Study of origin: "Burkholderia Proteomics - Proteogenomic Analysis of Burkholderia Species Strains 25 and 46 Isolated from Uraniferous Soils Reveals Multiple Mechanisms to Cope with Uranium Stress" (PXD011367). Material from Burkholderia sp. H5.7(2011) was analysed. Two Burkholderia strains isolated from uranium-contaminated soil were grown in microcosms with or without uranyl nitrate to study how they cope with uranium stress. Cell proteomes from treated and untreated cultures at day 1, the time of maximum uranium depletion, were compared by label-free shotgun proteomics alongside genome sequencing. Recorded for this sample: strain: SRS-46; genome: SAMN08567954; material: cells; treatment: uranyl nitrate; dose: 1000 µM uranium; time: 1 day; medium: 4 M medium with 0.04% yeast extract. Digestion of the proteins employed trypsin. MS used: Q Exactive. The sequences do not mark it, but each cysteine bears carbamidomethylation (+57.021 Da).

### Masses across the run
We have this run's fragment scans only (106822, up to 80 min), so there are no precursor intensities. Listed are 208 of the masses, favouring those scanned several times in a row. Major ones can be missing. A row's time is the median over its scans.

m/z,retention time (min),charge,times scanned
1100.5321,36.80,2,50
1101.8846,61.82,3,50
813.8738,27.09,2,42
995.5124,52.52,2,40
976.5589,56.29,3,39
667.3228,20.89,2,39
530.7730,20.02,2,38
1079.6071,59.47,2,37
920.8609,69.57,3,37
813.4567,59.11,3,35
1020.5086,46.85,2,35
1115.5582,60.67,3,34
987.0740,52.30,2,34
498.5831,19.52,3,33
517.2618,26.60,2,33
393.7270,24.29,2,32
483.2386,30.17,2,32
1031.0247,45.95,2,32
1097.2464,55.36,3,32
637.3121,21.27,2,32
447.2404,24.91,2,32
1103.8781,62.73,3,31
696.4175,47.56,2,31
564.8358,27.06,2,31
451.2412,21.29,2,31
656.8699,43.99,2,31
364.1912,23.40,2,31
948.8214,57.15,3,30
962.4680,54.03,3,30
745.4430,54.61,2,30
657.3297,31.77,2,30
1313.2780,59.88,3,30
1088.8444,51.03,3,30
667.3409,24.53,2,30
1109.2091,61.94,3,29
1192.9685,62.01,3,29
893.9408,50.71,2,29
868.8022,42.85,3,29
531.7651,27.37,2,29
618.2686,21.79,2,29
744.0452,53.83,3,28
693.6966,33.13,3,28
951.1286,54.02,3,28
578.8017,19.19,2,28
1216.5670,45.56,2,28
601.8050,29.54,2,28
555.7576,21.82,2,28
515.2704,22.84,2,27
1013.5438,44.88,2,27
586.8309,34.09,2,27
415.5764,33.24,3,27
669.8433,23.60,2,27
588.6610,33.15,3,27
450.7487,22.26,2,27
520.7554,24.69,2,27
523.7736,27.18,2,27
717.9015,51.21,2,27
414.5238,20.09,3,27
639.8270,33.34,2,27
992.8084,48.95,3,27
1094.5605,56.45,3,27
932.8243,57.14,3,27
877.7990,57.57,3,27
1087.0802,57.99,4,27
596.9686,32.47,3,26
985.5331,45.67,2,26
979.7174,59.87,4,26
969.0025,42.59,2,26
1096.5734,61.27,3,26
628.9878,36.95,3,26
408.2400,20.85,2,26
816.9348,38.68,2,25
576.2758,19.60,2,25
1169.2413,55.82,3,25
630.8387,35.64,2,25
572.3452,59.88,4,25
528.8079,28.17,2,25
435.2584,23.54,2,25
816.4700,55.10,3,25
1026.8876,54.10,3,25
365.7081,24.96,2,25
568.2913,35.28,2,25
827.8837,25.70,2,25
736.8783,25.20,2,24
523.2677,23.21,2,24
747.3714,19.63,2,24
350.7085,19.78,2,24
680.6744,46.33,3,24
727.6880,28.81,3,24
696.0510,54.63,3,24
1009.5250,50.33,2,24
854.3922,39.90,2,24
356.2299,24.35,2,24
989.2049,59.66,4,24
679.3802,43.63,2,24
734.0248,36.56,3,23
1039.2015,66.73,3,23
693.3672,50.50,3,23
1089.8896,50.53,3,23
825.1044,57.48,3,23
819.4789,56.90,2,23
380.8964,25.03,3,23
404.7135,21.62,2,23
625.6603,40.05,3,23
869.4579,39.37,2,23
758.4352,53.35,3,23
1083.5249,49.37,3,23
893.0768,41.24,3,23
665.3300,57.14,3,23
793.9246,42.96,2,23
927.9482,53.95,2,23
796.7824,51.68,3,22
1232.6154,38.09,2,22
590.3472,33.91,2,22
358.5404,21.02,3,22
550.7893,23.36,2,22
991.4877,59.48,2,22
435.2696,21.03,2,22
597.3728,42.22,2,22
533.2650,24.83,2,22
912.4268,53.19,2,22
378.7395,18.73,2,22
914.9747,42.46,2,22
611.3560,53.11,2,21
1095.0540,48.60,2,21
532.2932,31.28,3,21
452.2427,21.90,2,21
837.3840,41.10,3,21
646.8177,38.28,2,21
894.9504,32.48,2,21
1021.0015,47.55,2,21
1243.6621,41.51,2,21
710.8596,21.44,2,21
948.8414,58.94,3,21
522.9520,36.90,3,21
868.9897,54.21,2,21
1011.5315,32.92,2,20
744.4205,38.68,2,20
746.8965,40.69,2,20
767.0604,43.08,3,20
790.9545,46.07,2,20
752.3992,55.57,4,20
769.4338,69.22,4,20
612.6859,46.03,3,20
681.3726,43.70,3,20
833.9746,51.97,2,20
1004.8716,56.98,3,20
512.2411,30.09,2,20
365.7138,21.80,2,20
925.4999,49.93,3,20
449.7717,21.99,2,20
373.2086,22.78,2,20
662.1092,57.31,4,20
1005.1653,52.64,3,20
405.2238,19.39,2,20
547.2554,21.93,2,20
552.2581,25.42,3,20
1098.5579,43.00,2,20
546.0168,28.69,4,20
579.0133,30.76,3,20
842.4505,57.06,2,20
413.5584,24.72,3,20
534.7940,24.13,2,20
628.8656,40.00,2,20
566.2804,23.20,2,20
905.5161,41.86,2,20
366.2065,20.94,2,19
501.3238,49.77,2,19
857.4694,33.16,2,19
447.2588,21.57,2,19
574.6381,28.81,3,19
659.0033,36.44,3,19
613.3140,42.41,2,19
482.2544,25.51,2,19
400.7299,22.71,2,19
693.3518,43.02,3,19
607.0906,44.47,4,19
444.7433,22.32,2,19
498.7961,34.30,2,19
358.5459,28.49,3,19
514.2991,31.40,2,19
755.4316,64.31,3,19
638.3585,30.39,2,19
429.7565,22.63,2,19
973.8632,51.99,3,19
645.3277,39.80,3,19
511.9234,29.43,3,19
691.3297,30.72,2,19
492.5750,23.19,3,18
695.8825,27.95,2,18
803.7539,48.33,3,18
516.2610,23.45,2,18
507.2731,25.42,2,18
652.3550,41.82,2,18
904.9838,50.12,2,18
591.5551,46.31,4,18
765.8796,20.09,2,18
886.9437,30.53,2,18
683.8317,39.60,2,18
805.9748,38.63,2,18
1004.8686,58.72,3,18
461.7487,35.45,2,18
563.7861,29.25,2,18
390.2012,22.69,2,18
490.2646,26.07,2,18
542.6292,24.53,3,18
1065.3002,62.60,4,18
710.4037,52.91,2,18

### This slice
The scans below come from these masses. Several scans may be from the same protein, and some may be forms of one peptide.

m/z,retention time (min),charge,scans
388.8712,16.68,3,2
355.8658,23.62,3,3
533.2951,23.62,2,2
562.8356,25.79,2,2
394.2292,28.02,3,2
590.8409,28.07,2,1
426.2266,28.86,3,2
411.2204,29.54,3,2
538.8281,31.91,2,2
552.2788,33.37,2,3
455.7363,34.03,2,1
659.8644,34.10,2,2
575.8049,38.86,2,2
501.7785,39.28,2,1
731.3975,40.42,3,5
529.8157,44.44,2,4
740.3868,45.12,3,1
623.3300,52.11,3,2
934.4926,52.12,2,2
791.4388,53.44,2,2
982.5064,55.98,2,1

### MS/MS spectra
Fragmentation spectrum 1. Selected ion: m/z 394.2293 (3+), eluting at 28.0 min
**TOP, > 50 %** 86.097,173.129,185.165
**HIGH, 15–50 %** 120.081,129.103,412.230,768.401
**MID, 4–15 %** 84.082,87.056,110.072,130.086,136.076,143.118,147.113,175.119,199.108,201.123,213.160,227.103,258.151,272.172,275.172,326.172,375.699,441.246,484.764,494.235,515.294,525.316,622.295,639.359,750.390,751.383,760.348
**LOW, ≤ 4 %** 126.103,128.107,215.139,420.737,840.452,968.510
What each peak is: 147.11 [y1], 275.17 [y3], 412.23 [y4], 525.32 [y5], 639.36 [y6], 768.40 [y7], 441.25 [y8(2+)], 968.51 [y9], 484.76 [y9(2+)], 213.16 [b2], 129.10 [y1-H2O], 130.09 [y1-NH3], 201.12 [y2-NH3], 750.39 [y7-H2O], 375.70 [y7-H2O(2+)], 185.17 [a2], 494.24 [internal ENIH], 84.08 [Imm-K-NH3], 86.10 [Imm-L/I], 87.06 [Imm-N], 110.07 [Imm-H]
Likeliest peptide: LVSIENIHGAK
Match probability: 0.99

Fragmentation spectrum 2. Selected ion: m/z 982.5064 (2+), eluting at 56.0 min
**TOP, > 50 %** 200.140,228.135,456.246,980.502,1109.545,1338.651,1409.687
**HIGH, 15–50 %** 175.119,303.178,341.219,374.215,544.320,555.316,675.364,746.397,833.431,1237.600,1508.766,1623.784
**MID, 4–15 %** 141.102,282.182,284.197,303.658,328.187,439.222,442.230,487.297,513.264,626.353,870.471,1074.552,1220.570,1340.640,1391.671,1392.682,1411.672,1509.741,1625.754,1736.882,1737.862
What each peak is: 175.12 [y1], 303.18 [y3], 374.22 [y4], 487.30 [y5], 544.32 [y6], 675.36 [y7], 746.40 [y8], 833.43 [y9], 980.50 [y10], 1109.55 [y11], 1237.60 [y12], 1338.65 [y13], 1409.69 [y14], 1508.77 [y15], 1623.78 [y16], 1736.88 [y17], 228.14 [b2], 341.22 [b3], 456.25 [b4], 555.32 [b5], 626.35 [b6], 1220.57 [y12-NH3], 1391.67 [y14-H2O], 439.22 [b4-NH3], 200.14 [a2], 328.19 [internal LDV], 1392.68 [y14-H2O iso1]
Likeliest peptide: NILDVATQEFSAMGLAGAR
Match probability: 0.99

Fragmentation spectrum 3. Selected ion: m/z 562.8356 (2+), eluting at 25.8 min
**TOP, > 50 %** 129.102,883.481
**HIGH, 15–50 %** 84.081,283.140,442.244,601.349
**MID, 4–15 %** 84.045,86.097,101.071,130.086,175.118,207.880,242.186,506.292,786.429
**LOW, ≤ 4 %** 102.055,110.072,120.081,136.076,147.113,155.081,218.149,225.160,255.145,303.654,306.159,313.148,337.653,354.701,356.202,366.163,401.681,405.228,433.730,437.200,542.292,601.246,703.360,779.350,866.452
What each peak is: 175.12 [y1], 306.16 [y2], 405.23 [y3], 601.35 [y5], 786.43 [y7], 883.48 [y8], 442.24 [y8(2+)], 506.29 [y9(2+)], 242.19 [b2], 866.45 [y8-NH3], 433.73 [y8-NH3(2+)], 225.16 [b2-NH3], 155.08 [internal PG], 283.14 [internal PGQ], 84.05 [Imm-Q-NH3], 84.08 [Imm-K-NH3], 86.10 [Imm-L/I], 101.07 [Imm-Q]
Likeliest peptide: IKPGQPVVMR
Match probability: 0.99

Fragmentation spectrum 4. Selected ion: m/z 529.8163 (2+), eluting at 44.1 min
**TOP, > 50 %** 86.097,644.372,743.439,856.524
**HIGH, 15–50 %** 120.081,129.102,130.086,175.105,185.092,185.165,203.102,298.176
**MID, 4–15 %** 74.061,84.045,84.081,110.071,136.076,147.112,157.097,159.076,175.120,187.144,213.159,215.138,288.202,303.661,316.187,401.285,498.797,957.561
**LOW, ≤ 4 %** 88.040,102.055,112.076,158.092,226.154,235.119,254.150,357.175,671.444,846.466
What each peak is: 175.12 [y1], 288.20 [y2], 401.29 [y3], 644.37 [y5], 743.44 [y6], 856.52 [y7], 203.10 [b2], 316.19 [b3], 158.09 [y1-NH3], 185.09 [b2-H2O], 298.18 [b3-H2O], 74.06 [a1], 175.11 [a2], 185.17 [internal LV-CO], 187.14 [internal TL-CO], 213.16 [internal LV], 215.14 [internal TL], 357.18 [internal DQL], 84.05 [Imm-Q-NH3], 86.10 [Imm-L/I], 88.04 [Imm-D]
Likeliest peptide: TTLVDQLLR
Match probability: 0.99

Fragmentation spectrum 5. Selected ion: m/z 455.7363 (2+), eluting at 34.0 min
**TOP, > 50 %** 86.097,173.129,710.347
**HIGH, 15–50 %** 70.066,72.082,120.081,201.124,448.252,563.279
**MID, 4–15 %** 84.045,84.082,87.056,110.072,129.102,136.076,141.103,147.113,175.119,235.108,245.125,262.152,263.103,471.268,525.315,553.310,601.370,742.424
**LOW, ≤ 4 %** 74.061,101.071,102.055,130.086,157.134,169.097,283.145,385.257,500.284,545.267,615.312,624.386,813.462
What each peak is: 175.12 [y1], 262.15 [y2], 448.25 [y4], 563.28 [y5], 710.35 [y6], 201.12 [b2], 245.13 [y2-NH3], 545.27 [y5-H2O], 173.13 [a2], 235.11 [internal FD-CO], 263.10 [internal FD], 72.08 [Imm-V], 86.10 [Imm-L/I], 120.08 [Imm-F]
Likeliest peptide: SLFDSVSR
Match probability: 0.99
Likely also present: RGEPLVPDDLPR/3 at m/z 455.25, with 385.26 [y3], 500.28 [y4], 553.31 [b5], 615.31 [y5]

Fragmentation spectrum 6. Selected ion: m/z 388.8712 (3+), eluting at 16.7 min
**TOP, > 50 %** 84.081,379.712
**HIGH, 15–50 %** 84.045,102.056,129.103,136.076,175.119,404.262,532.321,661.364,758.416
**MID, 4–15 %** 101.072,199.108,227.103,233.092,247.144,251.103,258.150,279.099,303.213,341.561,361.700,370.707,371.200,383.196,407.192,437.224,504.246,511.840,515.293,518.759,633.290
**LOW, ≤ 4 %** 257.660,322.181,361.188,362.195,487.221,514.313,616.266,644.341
What each peak is: 175.12 [y1], 303.21 [y2], 404.26 [y3], 532.32 [y4], 661.36 [y5], 758.42 [y6], 379.71 [y6(2+)], 437.22 [y7(2+)], 518.76 [y8(2+)], 407.19 [b3], 504.25 [b4], 633.29 [b5], 514.31 [y4-H2O], 515.29 [y4-NH3], 257.66 [y4-H2O(2+)], 258.15 [y4-NH3(2+)], 644.34 [y5-NH3], 322.18 [y5-H2O(2+)], 370.71 [y6-H2O(2+)], 371.20 [y6-NH3(2+)], 487.22 [b4-NH3], 616.27 [b5-NH3], 383.20 [p-NH3(3+)], 199.11 [internal PE-CO], 227.10 [internal PE], 251.10 [internal YD-CO], 279.10 [internal YD], 84.05 [Imm-E-H2O], 84.08 [Imm-K-NH3], 101.07 [Imm-Q], 102.06 [Imm-E], 136.08 [Imm-Y]
Likeliest peptide: KYDPEQTKR
Match probability: 0.99

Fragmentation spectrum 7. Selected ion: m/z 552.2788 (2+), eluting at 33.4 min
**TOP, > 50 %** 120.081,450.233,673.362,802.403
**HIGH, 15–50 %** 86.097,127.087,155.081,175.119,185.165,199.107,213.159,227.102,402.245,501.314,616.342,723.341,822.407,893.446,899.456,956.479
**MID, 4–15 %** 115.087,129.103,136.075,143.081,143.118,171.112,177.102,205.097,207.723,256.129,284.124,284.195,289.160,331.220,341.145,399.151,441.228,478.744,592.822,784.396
What each peak is: 175.12 [y1], 289.16 [y2], 402.25 [y3], 501.31 [y4], 616.34 [y5], 673.36 [y6], 802.40 [y7], 899.46 [y8], 450.23 [y8(2+)], 956.48 [y9], 478.74 [y9(2+)], 205.10 [b2], 784.40 [y7-H2O], 441.23 [y8-H2O(2+)], 177.10 [a2], 127.09 [internal GP-CO], 155.08 [internal GP], 185.17 [internal VL-CO], 199.11 [internal PE-CO], 213.16 [internal VL], 227.10 [internal PE], 284.12 [internal GPE], 341.15 [internal GPEG], 399.15 [internal PEGD], 86.10 [Imm-L/I], 120.08 [Imm-F]
Likeliest peptide: FGPEGDVLNR
Match probability: 0.99

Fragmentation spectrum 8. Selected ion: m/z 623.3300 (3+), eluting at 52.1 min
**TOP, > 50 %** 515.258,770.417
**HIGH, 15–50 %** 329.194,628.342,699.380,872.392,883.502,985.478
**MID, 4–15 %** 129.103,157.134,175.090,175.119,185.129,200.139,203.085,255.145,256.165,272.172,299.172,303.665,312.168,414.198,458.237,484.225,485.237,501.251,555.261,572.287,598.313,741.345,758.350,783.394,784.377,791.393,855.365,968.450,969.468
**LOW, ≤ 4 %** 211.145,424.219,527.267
What each peak is: 175.12 [y1], 272.17 [y2], 329.19 [y3], 458.24 [y4], 515.26 [y5], 628.34 [y6], 699.38 [y7], 770.42 [y8], 883.50 [y9], 203.09 [b2], 501.25 [b5], 572.29 [b6], 758.35 [b8], 872.39 [b9], 985.48 [b10], 255.15 [y2-NH3], 312.17 [y3-NH3], 484.23 [b5-NH3], 555.26 [b6-NH3], 855.37 [b9-NH3], 968.45 [b10-NH3], 175.09 [a2], 157.13 [internal LA-CO], 185.13 [internal LA], 256.17 [internal LAA], 299.17 [internal ANL], 414.20 [internal ADNL]
Likeliest peptide: AMANLAADNLIAALGEGPR
Match probability: 0.99

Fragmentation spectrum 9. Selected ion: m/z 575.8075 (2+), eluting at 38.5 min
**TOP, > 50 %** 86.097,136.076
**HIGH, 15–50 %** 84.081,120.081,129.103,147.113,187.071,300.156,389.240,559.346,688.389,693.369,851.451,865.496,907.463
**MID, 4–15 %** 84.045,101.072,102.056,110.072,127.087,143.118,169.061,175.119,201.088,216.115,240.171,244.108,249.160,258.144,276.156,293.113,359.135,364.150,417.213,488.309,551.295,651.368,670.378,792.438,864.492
What each peak is: 147.11 [y1], 276.16 [y2], 389.24 [y3], 488.31 [y4], 559.35 [y5], 688.39 [y6], 851.45 [y7], 187.07 [b2], 300.16 [b3], 129.10 [y1-H2O], 258.14 [y2-H2O], 670.38 [y6-H2O], 169.06 [b2-H2O], 102.06 [a1], 201.09 [internal EA], 293.11 [internal YE], 364.15 [internal YEA], 84.05 [Imm-E-H2O], 84.08 [Imm-K-NH3], 86.10 [Imm-L/I], 136.08 [Imm-Y]
Likeliest peptide: EGLYEAVLEK
Match probability: 0.99

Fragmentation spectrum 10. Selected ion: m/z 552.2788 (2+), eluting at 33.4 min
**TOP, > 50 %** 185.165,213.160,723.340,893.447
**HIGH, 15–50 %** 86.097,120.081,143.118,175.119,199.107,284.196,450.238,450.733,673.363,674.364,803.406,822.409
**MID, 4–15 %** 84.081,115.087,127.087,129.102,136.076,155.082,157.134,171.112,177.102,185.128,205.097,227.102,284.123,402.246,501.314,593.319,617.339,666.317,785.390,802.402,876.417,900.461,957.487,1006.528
Same precursor as scan 7 and at about the same time. Shared peaks include that scan's b2, y1, y3, y4, y6, y7 and y8(2+).
What each peak is: 175.12 [y1], 402.25 [y3], 501.31 [y4], 673.36 [y6], 802.40 [y7], 450.24 [y8(2+)], 205.10 [b2], 177.10 [a2], 284.12 [internal GPE], 86.10 [Imm-L/I], 120.08 [Imm-F]
Likeliest peptide: FGPEGDVLNR
Match probability: 0.99

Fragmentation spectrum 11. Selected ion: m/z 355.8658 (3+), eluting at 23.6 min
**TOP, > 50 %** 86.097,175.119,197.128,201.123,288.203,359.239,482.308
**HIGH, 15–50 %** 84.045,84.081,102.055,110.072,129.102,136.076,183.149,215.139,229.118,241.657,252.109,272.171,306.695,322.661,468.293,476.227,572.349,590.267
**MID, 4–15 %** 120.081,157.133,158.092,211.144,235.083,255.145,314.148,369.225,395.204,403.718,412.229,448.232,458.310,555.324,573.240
What each peak is: 175.12 [y1], 288.20 [y2], 359.24 [y3], 458.31 [y4], 572.35 [y5], 412.23 [y7(2+)], 158.09 [y1-NH3], 555.32 [y5-NH3], 403.72 [y7-NH3(2+)], 476.23 [b4-H2O], 590.27 [b5-H2O], 102.06 [a1], 215.14 [a2], 252.11 [internal NH], 84.05 [Imm-E-H2O], 86.10 [Imm-L/I], 110.07 [Imm-H]
Likeliest peptide: ELNHNVALR
Match probability: 0.99

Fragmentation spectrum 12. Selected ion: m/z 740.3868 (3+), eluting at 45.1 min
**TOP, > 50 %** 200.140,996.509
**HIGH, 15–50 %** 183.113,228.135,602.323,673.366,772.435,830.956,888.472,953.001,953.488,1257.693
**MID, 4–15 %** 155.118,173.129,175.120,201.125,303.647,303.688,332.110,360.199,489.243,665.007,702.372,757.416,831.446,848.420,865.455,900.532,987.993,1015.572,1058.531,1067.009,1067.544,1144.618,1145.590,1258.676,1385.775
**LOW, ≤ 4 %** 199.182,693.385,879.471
What each peak is: 175.12 [y1], 360.20 [y3], 489.24 [y4], 602.32 [y5], 673.37 [y6], 772.44 [y7], 900.53 [y8], 1015.57 [y9], 1144.62 [y10], 1257.69 [y11], 1385.78 [y12], 693.39 [y12(2+)], 757.42 [y13(2+)], 830.96 [y14(2+)], 888.47 [y15(2+)], 953.00 [y16(2+)], 996.51 [y17(2+)], 702.37 [y18(3+)], 228.14 [b2], 879.47 [y15-H2O(2+)], 987.99 [y17-NH3(2+)], 1058.53 [b9-NH3], 200.14 [a2], 173.13 [internal LS-CO], 183.11 [internal LS-H2O], 201.13 [internal LS], 332.11 [internal SED]
Likeliest peptide: NLSEDFQKLEDKVALQ[Deamidated]NAR
Match probability: 0.95

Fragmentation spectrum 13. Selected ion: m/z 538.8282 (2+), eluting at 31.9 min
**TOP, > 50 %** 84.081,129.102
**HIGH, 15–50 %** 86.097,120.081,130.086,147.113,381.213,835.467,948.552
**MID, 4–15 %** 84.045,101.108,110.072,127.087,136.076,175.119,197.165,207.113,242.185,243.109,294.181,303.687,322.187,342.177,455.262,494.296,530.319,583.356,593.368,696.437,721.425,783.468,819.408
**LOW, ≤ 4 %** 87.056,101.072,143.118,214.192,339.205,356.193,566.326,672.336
What each peak is: 147.11 [y1], 294.18 [y2], 381.21 [y3], 494.30 [y4], 593.37 [y5], 721.43 [y6], 835.47 [y7], 948.55 [y8], 242.19 [b2], 583.36 [b5], 696.44 [b6], 783.47 [b7], 129.10 [y1-H2O], 130.09 [y1-NH3], 339.21 [b3-NH3], 566.33 [b5-NH3], 101.11 [a1], 214.19 [a2], 243.11 [internal NQ], 342.18 [internal NQV], 356.19 [internal INQ], 455.26 [internal INQV], 84.05 [Imm-Q-NH3], 84.08 [Imm-K-NH3], 86.10 [Imm-L/I], 87.06 [Imm-N], 101.07 [Imm-Q], 120.08 [Imm-F]
Likeliest peptide: KINQVLSFK
Match probability: 0.99

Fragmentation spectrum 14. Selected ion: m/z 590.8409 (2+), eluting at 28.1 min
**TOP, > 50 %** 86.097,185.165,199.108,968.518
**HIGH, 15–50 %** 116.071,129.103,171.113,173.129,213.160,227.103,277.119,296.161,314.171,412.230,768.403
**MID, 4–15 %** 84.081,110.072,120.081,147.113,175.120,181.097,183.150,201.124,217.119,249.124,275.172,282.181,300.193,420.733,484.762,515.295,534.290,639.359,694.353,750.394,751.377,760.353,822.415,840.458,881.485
The same neutral mass as scan 1, in a different charge state and at about the same time. Recurring here: that scan's b2, y1, y3, y4, y6, y7, y9 and y9(2+).
What each peak is: 147.11 [y1], 275.17 [y3], 412.23 [y4], 639.36 [y6], 768.40 [y7], 881.49 [y8], 968.52 [y9], 484.76 [y9(2+)], 213.16 [b2], 300.19 [b3], 129.10 [y1-H2O], 201.12 [y2-NH3], 750.39 [y7-H2O], 751.38 [y7-NH3], 282.18 [b3-H2O], 185.17 [a2], 84.08 [Imm-K-NH3], 86.10 [Imm-L/I], 110.07 [Imm-H]
Likeliest peptide: LVSIENIHGAK
Match probability: 0.99

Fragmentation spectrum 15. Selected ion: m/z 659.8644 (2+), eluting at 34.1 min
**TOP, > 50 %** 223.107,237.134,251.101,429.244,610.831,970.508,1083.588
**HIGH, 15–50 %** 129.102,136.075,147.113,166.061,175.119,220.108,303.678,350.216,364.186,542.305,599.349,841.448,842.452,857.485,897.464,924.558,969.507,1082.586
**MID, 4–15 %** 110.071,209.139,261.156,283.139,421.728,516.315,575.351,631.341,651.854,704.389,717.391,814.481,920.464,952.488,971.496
What each peak is: no ion series assigned
Likeliest peptide: no confident match

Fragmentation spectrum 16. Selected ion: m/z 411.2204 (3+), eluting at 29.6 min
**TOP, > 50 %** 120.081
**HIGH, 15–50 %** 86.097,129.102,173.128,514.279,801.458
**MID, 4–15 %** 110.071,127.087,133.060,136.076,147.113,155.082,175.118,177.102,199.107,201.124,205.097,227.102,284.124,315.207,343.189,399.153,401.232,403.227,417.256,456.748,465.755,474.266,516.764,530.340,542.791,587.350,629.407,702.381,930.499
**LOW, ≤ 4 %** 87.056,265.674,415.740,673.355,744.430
Against scan 7, this peptide measures about 128.10 Da heavier. Shared peaks include scan 7's b2. Moved by the same mass: that scan's y2 to 417.26 (y3 here), y3 to 530.34 (y4 here), y4 to 629.41 (y5 here), y5 to 744.43 (y6 here), y6 to 801.46 (y7 here).
What each peak is: 147.11 [y1], 417.26 [y3], 530.34 [y4], 265.67 [y4(2+)], 629.41 [y5], 315.21 [y5(2+)], 744.43 [y6], 801.46 [y7], 401.23 [y7(2+)], 930.50 [y8], 465.76 [y8(2+)], 514.28 [y9(2+)], 343.19 [y9(3+)], 542.79 [y10(2+)], 205.10 [b2], 129.10 [y1-H2O], 456.75 [y8-H2O(2+)], 177.10 [a2], 127.09 [internal GP-CO], 155.08 [internal GP], 199.11 [internal PE-CO], 227.10 [internal PE], 284.12 [internal GPE], 399.15 [internal PEGD], 86.10 [Imm-L/I], 87.06 [Imm-N], 120.08 [Imm-F]
Likeliest peptide: FGPEGDVLNRK
Match probability: 0.99

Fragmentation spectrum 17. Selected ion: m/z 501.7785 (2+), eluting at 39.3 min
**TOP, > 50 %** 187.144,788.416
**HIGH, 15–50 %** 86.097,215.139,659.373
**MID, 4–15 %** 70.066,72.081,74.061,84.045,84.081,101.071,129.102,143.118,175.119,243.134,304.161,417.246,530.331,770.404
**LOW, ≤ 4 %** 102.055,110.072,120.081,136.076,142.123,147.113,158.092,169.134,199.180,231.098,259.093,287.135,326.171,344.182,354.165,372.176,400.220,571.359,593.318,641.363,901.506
What each peak is: 175.12 [y1], 304.16 [y2], 417.25 [y3], 530.33 [y4], 659.37 [y5], 788.42 [y6], 901.51 [y7], 215.14 [b2], 344.18 [b3], 158.09 [y1-NH3], 287.14 [y2-NH3], 400.22 [y3-NH3], 641.36 [y5-H2O], 770.40 [y6-H2O], 326.17 [b3-H2O], 74.06 [a1], 187.14 [a2], 231.10 [internal EE-CO], 243.13 [internal LE], 259.09 [internal EE], 354.17 [internal LEE-H2O], 372.18 [internal LEE], 84.05 [Imm-E-H2O], 86.10 [Imm-L/I], 102.06 [Imm-E]
Likeliest peptide: TLEELLER
Match probability: 0.99

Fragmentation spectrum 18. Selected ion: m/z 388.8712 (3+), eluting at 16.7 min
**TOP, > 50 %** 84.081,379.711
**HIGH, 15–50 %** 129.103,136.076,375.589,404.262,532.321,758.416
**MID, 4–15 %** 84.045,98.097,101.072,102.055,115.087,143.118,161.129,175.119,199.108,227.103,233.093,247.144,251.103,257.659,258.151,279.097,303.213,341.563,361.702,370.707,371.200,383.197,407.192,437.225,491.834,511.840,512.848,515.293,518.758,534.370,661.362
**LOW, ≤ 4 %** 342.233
Same precursor as scan 6 and at about the same time. The peaks in common include scan 6's y2, y3, y4, y5, y6, y6(2+), y7(2+) and y8(2+).
What each peak is: 175.12 [y1], 303.21 [y2], 404.26 [y3], 532.32 [y4], 661.36 [y5], 758.42 [y6], 379.71 [y6(2+)], 437.23 [y7(2+)], 518.76 [y8(2+)], 407.19 [b3], 515.29 [y4-NH3], 257.66 [y4-H2O(2+)], 258.15 [y4-NH3(2+)], 370.71 [y6-H2O(2+)], 371.20 [y6-NH3(2+)], 383.20 [p-NH3(3+)], 199.11 [internal PE-CO], 227.10 [internal PE], 251.10 [internal YD-CO], 279.10 [internal YD], 84.05 [Imm-E-H2O], 84.08 [Imm-K-NH3], 101.07 [Imm-Q], 102.06 [Imm-E], 136.08 [Imm-Y]
Likeliest peptide: KYDPEQTKR
Match probability: 0.99

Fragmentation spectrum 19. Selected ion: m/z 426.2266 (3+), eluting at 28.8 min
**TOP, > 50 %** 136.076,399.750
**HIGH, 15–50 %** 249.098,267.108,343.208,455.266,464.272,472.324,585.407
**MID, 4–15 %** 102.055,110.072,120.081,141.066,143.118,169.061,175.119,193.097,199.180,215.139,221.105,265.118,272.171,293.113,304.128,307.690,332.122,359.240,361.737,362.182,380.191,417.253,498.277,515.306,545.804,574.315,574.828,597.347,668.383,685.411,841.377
What each peak is: 175.12 [y1], 272.17 [y2], 515.31 [y4], 307.69 [y5(2+)], 685.41 [y6], 343.21 [y6(2+)], 399.75 [y7(2+)], 464.27 [y8(2+)], 545.80 [y9(2+)], 574.32 [y10(2+)], 498.28 [y4-NH3], 597.35 [y5-NH3], 668.38 [y6-NH3], 455.27 [y8-H2O(2+)], 169.06 [b2-H2O], 332.12 [b3-H2O], 102.06 [a1], 265.12 [internal YE-CO], 293.11 [internal YE], 136.08 [Imm-Y]
Likeliest peptide: EGYELAVSRPR
Match probability: 0.99
Likely also present: EHILLAR/2 at m/z 426.26, with 267.11 [b2], 359.24 [y3], 380.19 [b3], 472.32 [y4], 585.41 [y5]

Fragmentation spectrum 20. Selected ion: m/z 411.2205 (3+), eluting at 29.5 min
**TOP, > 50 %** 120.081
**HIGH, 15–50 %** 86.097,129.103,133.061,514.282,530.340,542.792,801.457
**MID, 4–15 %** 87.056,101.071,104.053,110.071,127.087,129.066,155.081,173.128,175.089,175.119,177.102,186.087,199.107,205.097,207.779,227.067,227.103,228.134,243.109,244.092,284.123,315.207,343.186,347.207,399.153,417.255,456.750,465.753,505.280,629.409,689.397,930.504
Same precursor as scan 16 and at about the same time. Recurring here: that scan's y5, y5(2+), y7, y8, y8(2+), y9(2+), y9(3+) and y10(2+).
What each peak is: 417.26 [y3], 530.34 [y4], 629.41 [y5], 315.21 [y5(2+)], 801.46 [y7], 930.50 [y8], 465.75 [y8(2+)], 514.28 [y9(2+)], 343.19 [y9(3+)], 542.79 [y10(2+)], 205.10 [b2], 129.10 [y1-H2O], 456.75 [y8-H2O(2+)], 505.28 [y9-H2O(2+)], 177.10 [a2], 127.09 [internal GP-CO], 155.08 [internal GP], 199.11 [internal PE-CO], 227.10 [internal PE], 228.13 [internal LN], 284.12 [internal GPE], 399.15 [internal PEGD], 86.10 [Imm-L/I], 87.06 [Imm-N], 120.08 [Imm-F]
Likeliest peptide: FGPEGDVLNRK
Match probability: 0.99

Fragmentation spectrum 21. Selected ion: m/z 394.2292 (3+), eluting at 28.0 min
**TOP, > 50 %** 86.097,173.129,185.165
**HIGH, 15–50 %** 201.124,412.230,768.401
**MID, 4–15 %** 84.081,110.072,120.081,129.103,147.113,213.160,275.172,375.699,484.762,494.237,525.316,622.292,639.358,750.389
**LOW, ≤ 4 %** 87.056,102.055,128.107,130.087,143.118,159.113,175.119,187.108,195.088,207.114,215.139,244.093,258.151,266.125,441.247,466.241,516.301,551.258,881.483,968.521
The same precursor as scan 1 and at about the same time. Shared peaks include scan 1's y3, y4, y5, y6, y7, y8(2+), y9 and y9(2+).
What each peak is: 147.11 [y1], 275.17 [y3], 412.23 [y4], 525.32 [y5], 639.36 [y6], 768.40 [y7], 881.48 [y8], 441.25 [y8(2+)], 968.52 [y9], 484.76 [y9(2+)], 213.16 [b2], 129.10 [y1-H2O], 130.09 [y1-NH3], 201.12 [y2-NH3], 750.39 [y7-H2O], 375.70 [y7-H2O(2+)], 185.17 [a2], 159.11 [internal VS-CO], 187.11 [internal VS], 195.09 [internal HG], 244.09 [internal EN], 266.13 [internal HGA], 494.24 [internal ENIH], 84.08 [Imm-K-NH3], 86.10 [Imm-L/I], 87.06 [Imm-N], 102.06 [Imm-E], 110.07 [Imm-H]
Likeliest peptide: LVSIENIHGAK
Match probability: 0.99

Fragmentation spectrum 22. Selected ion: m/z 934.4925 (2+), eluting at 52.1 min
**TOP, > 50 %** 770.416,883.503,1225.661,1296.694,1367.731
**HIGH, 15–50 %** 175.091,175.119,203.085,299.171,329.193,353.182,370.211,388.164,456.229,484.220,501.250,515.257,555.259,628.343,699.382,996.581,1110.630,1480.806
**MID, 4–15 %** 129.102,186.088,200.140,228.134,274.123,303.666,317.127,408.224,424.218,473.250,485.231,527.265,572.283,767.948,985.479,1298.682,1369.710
Same neutral mass as scan 8, at another charge and at about the same time. The peaks in common include that scan's b10, y1, y3, y5, y6, y7, y8 and y9.
What each peak is: 175.12 [y1], 329.19 [y3], 515.26 [y5], 628.34 [y6], 699.38 [y7], 770.42 [y8], 883.50 [y9], 996.58 [y10], 1110.63 [y11], 1225.66 [y12], 1296.69 [y13], 1367.73 [y14], 1480.81 [y15], 203.09 [b2], 274.12 [b3], 388.16 [b4], 501.25 [b5], 572.28 [b6], 985.48 [b10], 484.22 [b5-NH3], 555.26 [b6-NH3], 175.09 [a2], 186.09 [internal AN], 200.14 [internal NL-CO], 228.13 [internal NL], 299.17 [internal ANL], 317.13 [internal MAN], 370.21 [internal ANLA]
Likeliest peptide: AMANLAADNLIAALGEGPR
Match probability: 0.99

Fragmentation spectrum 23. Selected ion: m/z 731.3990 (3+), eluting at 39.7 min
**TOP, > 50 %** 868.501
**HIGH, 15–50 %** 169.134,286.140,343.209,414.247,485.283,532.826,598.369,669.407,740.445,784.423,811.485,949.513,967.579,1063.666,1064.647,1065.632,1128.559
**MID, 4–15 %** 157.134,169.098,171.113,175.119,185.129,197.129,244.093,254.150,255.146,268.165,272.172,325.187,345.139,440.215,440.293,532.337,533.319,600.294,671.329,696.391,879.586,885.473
What each peak is: 175.12 [y1], 272.17 [y2], 343.21 [y3], 414.25 [y4], 485.28 [y5], 598.37 [y6], 669.41 [y7], 740.45 [y8], 811.49 [y9], 868.50 [y10], 967.58 [y11], 185.13 [b2], 600.29 [b6], 671.33 [b7], 784.42 [b8], 885.47 [b9], 1128.56 [b12], 255.15 [y2-NH3], 157.13 [a2], 169.10 [internal AP], 169.13 [internal PV-CO], 197.13 [internal PV], 244.09 [internal DGA], 254.15 [internal PVG], 325.19 [internal PVGA], 345.14 [internal TAGD]
Likeliest peptide: LADKDGALTAGDPVGAAALAAAPR
Match probability: 0.99

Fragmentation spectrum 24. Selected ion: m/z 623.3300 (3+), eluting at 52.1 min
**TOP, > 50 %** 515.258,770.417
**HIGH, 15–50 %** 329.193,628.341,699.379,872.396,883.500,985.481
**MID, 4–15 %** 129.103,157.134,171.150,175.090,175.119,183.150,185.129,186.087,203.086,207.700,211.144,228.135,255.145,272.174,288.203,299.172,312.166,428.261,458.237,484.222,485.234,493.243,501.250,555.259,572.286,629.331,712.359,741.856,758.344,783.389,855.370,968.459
The same precursor as scan 8 and at about the same time. Recurring here: scan 8's y2, y3, y4, y5, y6, y7, y8 and y9.
What each peak is: 175.12 [y1], 272.17 [y2], 329.19 [y3], 458.24 [y4], 515.26 [y5], 628.34 [y6], 699.38 [y7], 770.42 [y8], 883.50 [y9], 203.09 [b2], 501.25 [b5], 572.29 [b6], 758.34 [b8], 872.40 [b9], 985.48 [b10], 255.15 [y2-NH3], 312.17 [y3-NH3], 484.22 [b5-NH3], 555.26 [b6-NH3], 855.37 [b9-NH3], 968.46 [b10-NH3], 175.09 [a2], 157.13 [internal LA-CO], 185.13 [internal LA], 186.09 [internal AN], 228.14 [internal NL], 299.17 [internal ANL]
Likeliest peptide: AMANLAADNLIAALGEGPR
Match probability: 0.99

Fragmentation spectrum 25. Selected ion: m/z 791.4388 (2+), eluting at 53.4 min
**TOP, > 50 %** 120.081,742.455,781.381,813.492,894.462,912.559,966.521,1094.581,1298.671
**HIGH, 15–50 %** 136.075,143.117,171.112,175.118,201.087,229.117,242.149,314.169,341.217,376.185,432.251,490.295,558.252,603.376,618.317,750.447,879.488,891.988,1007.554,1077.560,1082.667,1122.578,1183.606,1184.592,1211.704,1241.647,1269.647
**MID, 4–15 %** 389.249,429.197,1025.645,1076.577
What each peak is: 175.12 [y1], 389.25 [y3], 490.30 [y4], 603.38 [y5], 750.45 [y6], 879.49 [y7], 966.52 [y8], 1094.58 [y9], 1241.65 [y10], 1298.67 [y11], 171.11 [b2], 341.22 [b4], 1076.58 [y9-H2O], 1077.56 [y9-NH3], 143.12 [a2], 120.08 [Imm-F]
Likeliest peptide: GLIGFQSEFLTLTR
Match probability: 0.99
Likely also present: EAIFDILYGEGISR/2 at m/z 791.91, with 201.09 [b2], 314.17 [b3], 432.25 [y4], 618.32 [y6], 781.38 [y7], 894.46 [y8], 1122.58 [y10], 1269.65 [y11]

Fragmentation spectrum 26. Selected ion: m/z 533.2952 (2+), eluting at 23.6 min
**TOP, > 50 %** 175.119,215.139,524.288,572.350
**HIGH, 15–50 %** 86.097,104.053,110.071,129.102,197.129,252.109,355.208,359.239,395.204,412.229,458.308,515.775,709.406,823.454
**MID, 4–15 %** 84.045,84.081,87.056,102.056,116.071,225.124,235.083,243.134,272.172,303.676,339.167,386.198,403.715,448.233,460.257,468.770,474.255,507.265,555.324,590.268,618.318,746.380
The same neutral mass as scan 11, in a different charge state and at about the same time. The peaks in common include scan 11's y1, y3, y4, y5 and y7(2+).
What each peak is: 175.12 [y1], 359.24 [y3], 458.31 [y4], 572.35 [y5], 709.41 [y6], 355.21 [y6(2+)], 823.45 [y7], 412.23 [y7(2+)], 468.77 [y8(2+)], 243.13 [b2], 555.32 [y5-NH3], 403.72 [y7-NH3(2+)], 460.26 [y8-NH3(2+)], 225.12 [b2-H2O], 339.17 [b3-H2O], 590.27 [b5-H2O], 102.06 [a1], 215.14 [a2], 524.29 [p-H2O(2+)], 252.11 [internal NH], 84.05 [Imm-E-H2O], 86.10 [Imm-L/I], 87.06 [Imm-N], 110.07 [Imm-H]
Likeliest peptide: ELNHNVALR
Match probability: 0.99

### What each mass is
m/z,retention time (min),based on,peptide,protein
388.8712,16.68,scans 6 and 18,KYDPEQTKR,"Bacterial regulatory s, tetR family protein (A0AA88Z383)"
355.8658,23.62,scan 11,ELNHNVALR,typA
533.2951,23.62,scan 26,ELNHNVALR,typA
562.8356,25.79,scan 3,IKPGQPVVMR,typA
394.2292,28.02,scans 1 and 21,LVSIENIHGAK,"Bacterial regulatory s, tetR family protein (A0AA88Z383)"
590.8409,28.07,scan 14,LVSIENIHGAK,"Bacterial regulatory s, tetR family protein (A0AA88Z383)"
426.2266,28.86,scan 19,EGYELAVSRPR,typA
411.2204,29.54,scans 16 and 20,FGPEGDVLNRK,typA
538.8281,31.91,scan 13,KINQVLSFK,typA
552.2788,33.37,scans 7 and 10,FGPEGDVLNR,typA
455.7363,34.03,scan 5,SLFDSVSR,PspA/IM30 family protein (A0A0J5WN21)
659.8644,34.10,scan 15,no label,-
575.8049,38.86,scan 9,EGLYEAVLEK,"Bacterial regulatory s, tetR family protein (A0AA88Z383)"
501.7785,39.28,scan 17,TLEELLER,"Bacterial regulatory s, tetR family protein (A0AA88Z383)"
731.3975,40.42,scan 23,LADKDGALTAGDPVGAAALAAAPR,D-glycerate dehydrogenase (A0A2S8I249)
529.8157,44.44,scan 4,TTLVDQLLR,typA
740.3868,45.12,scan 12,NLSEDFQKLEDKVALQ[Deamidated]NAR,PspA/IM30 family protein (A0A0J5WN21)
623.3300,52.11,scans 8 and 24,AMANLAADNLIAALGEGPR,D-glycerate dehydrogenase (A0A2S8I249)
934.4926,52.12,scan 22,AMANLAADNLIAALGEGPR,D-glycerate dehydrogenase (A0A2S8I249)
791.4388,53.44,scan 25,GLIGFQSEFLTLTR,typA
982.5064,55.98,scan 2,NILDVATQEFSAMGLAGAR,"Bacterial regulatory s, tetR family protein (A0AA88Z383)"

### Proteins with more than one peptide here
- Scans 1, 2, 6, 9, 14, 17, 18 and 21: 5 peptides of Bacterial regulatory s, tetR family protein (DM43_22, A0AA88Z383, Burkholderia cepacia). These scans cover residues 22-49, 72-81, 124-134 and 152-159 of its 224 residues.
- Scans 3, 4, 7, 10, 11, 13, 16, 19, 20, 25 and 26: 8 peptides of Large ribosomal subunit assembly factor BipA (typA, A0A1R1JAT2, Burkholderia ubonensis). These scans cover residues 19-27, 231-259, 339-347, 377-387 and 448-461 of its 608 residues.
- Scans 5 and 12: 2 peptides of PspA/IM30 family protein (VL15_22170, A0A0J5WN21, Burkholderia cepacia). These scans cover residues 2-9 and 163-181 of its 226 residues.
- Scans 8, 22, 23 and 24: 2 peptides of D-glycerate dehydrogenase (C5615_35660, A0A2S8I249, Burkholderia cepacia). These scans cover residues 41-64 and 293-311 of its 329 residues.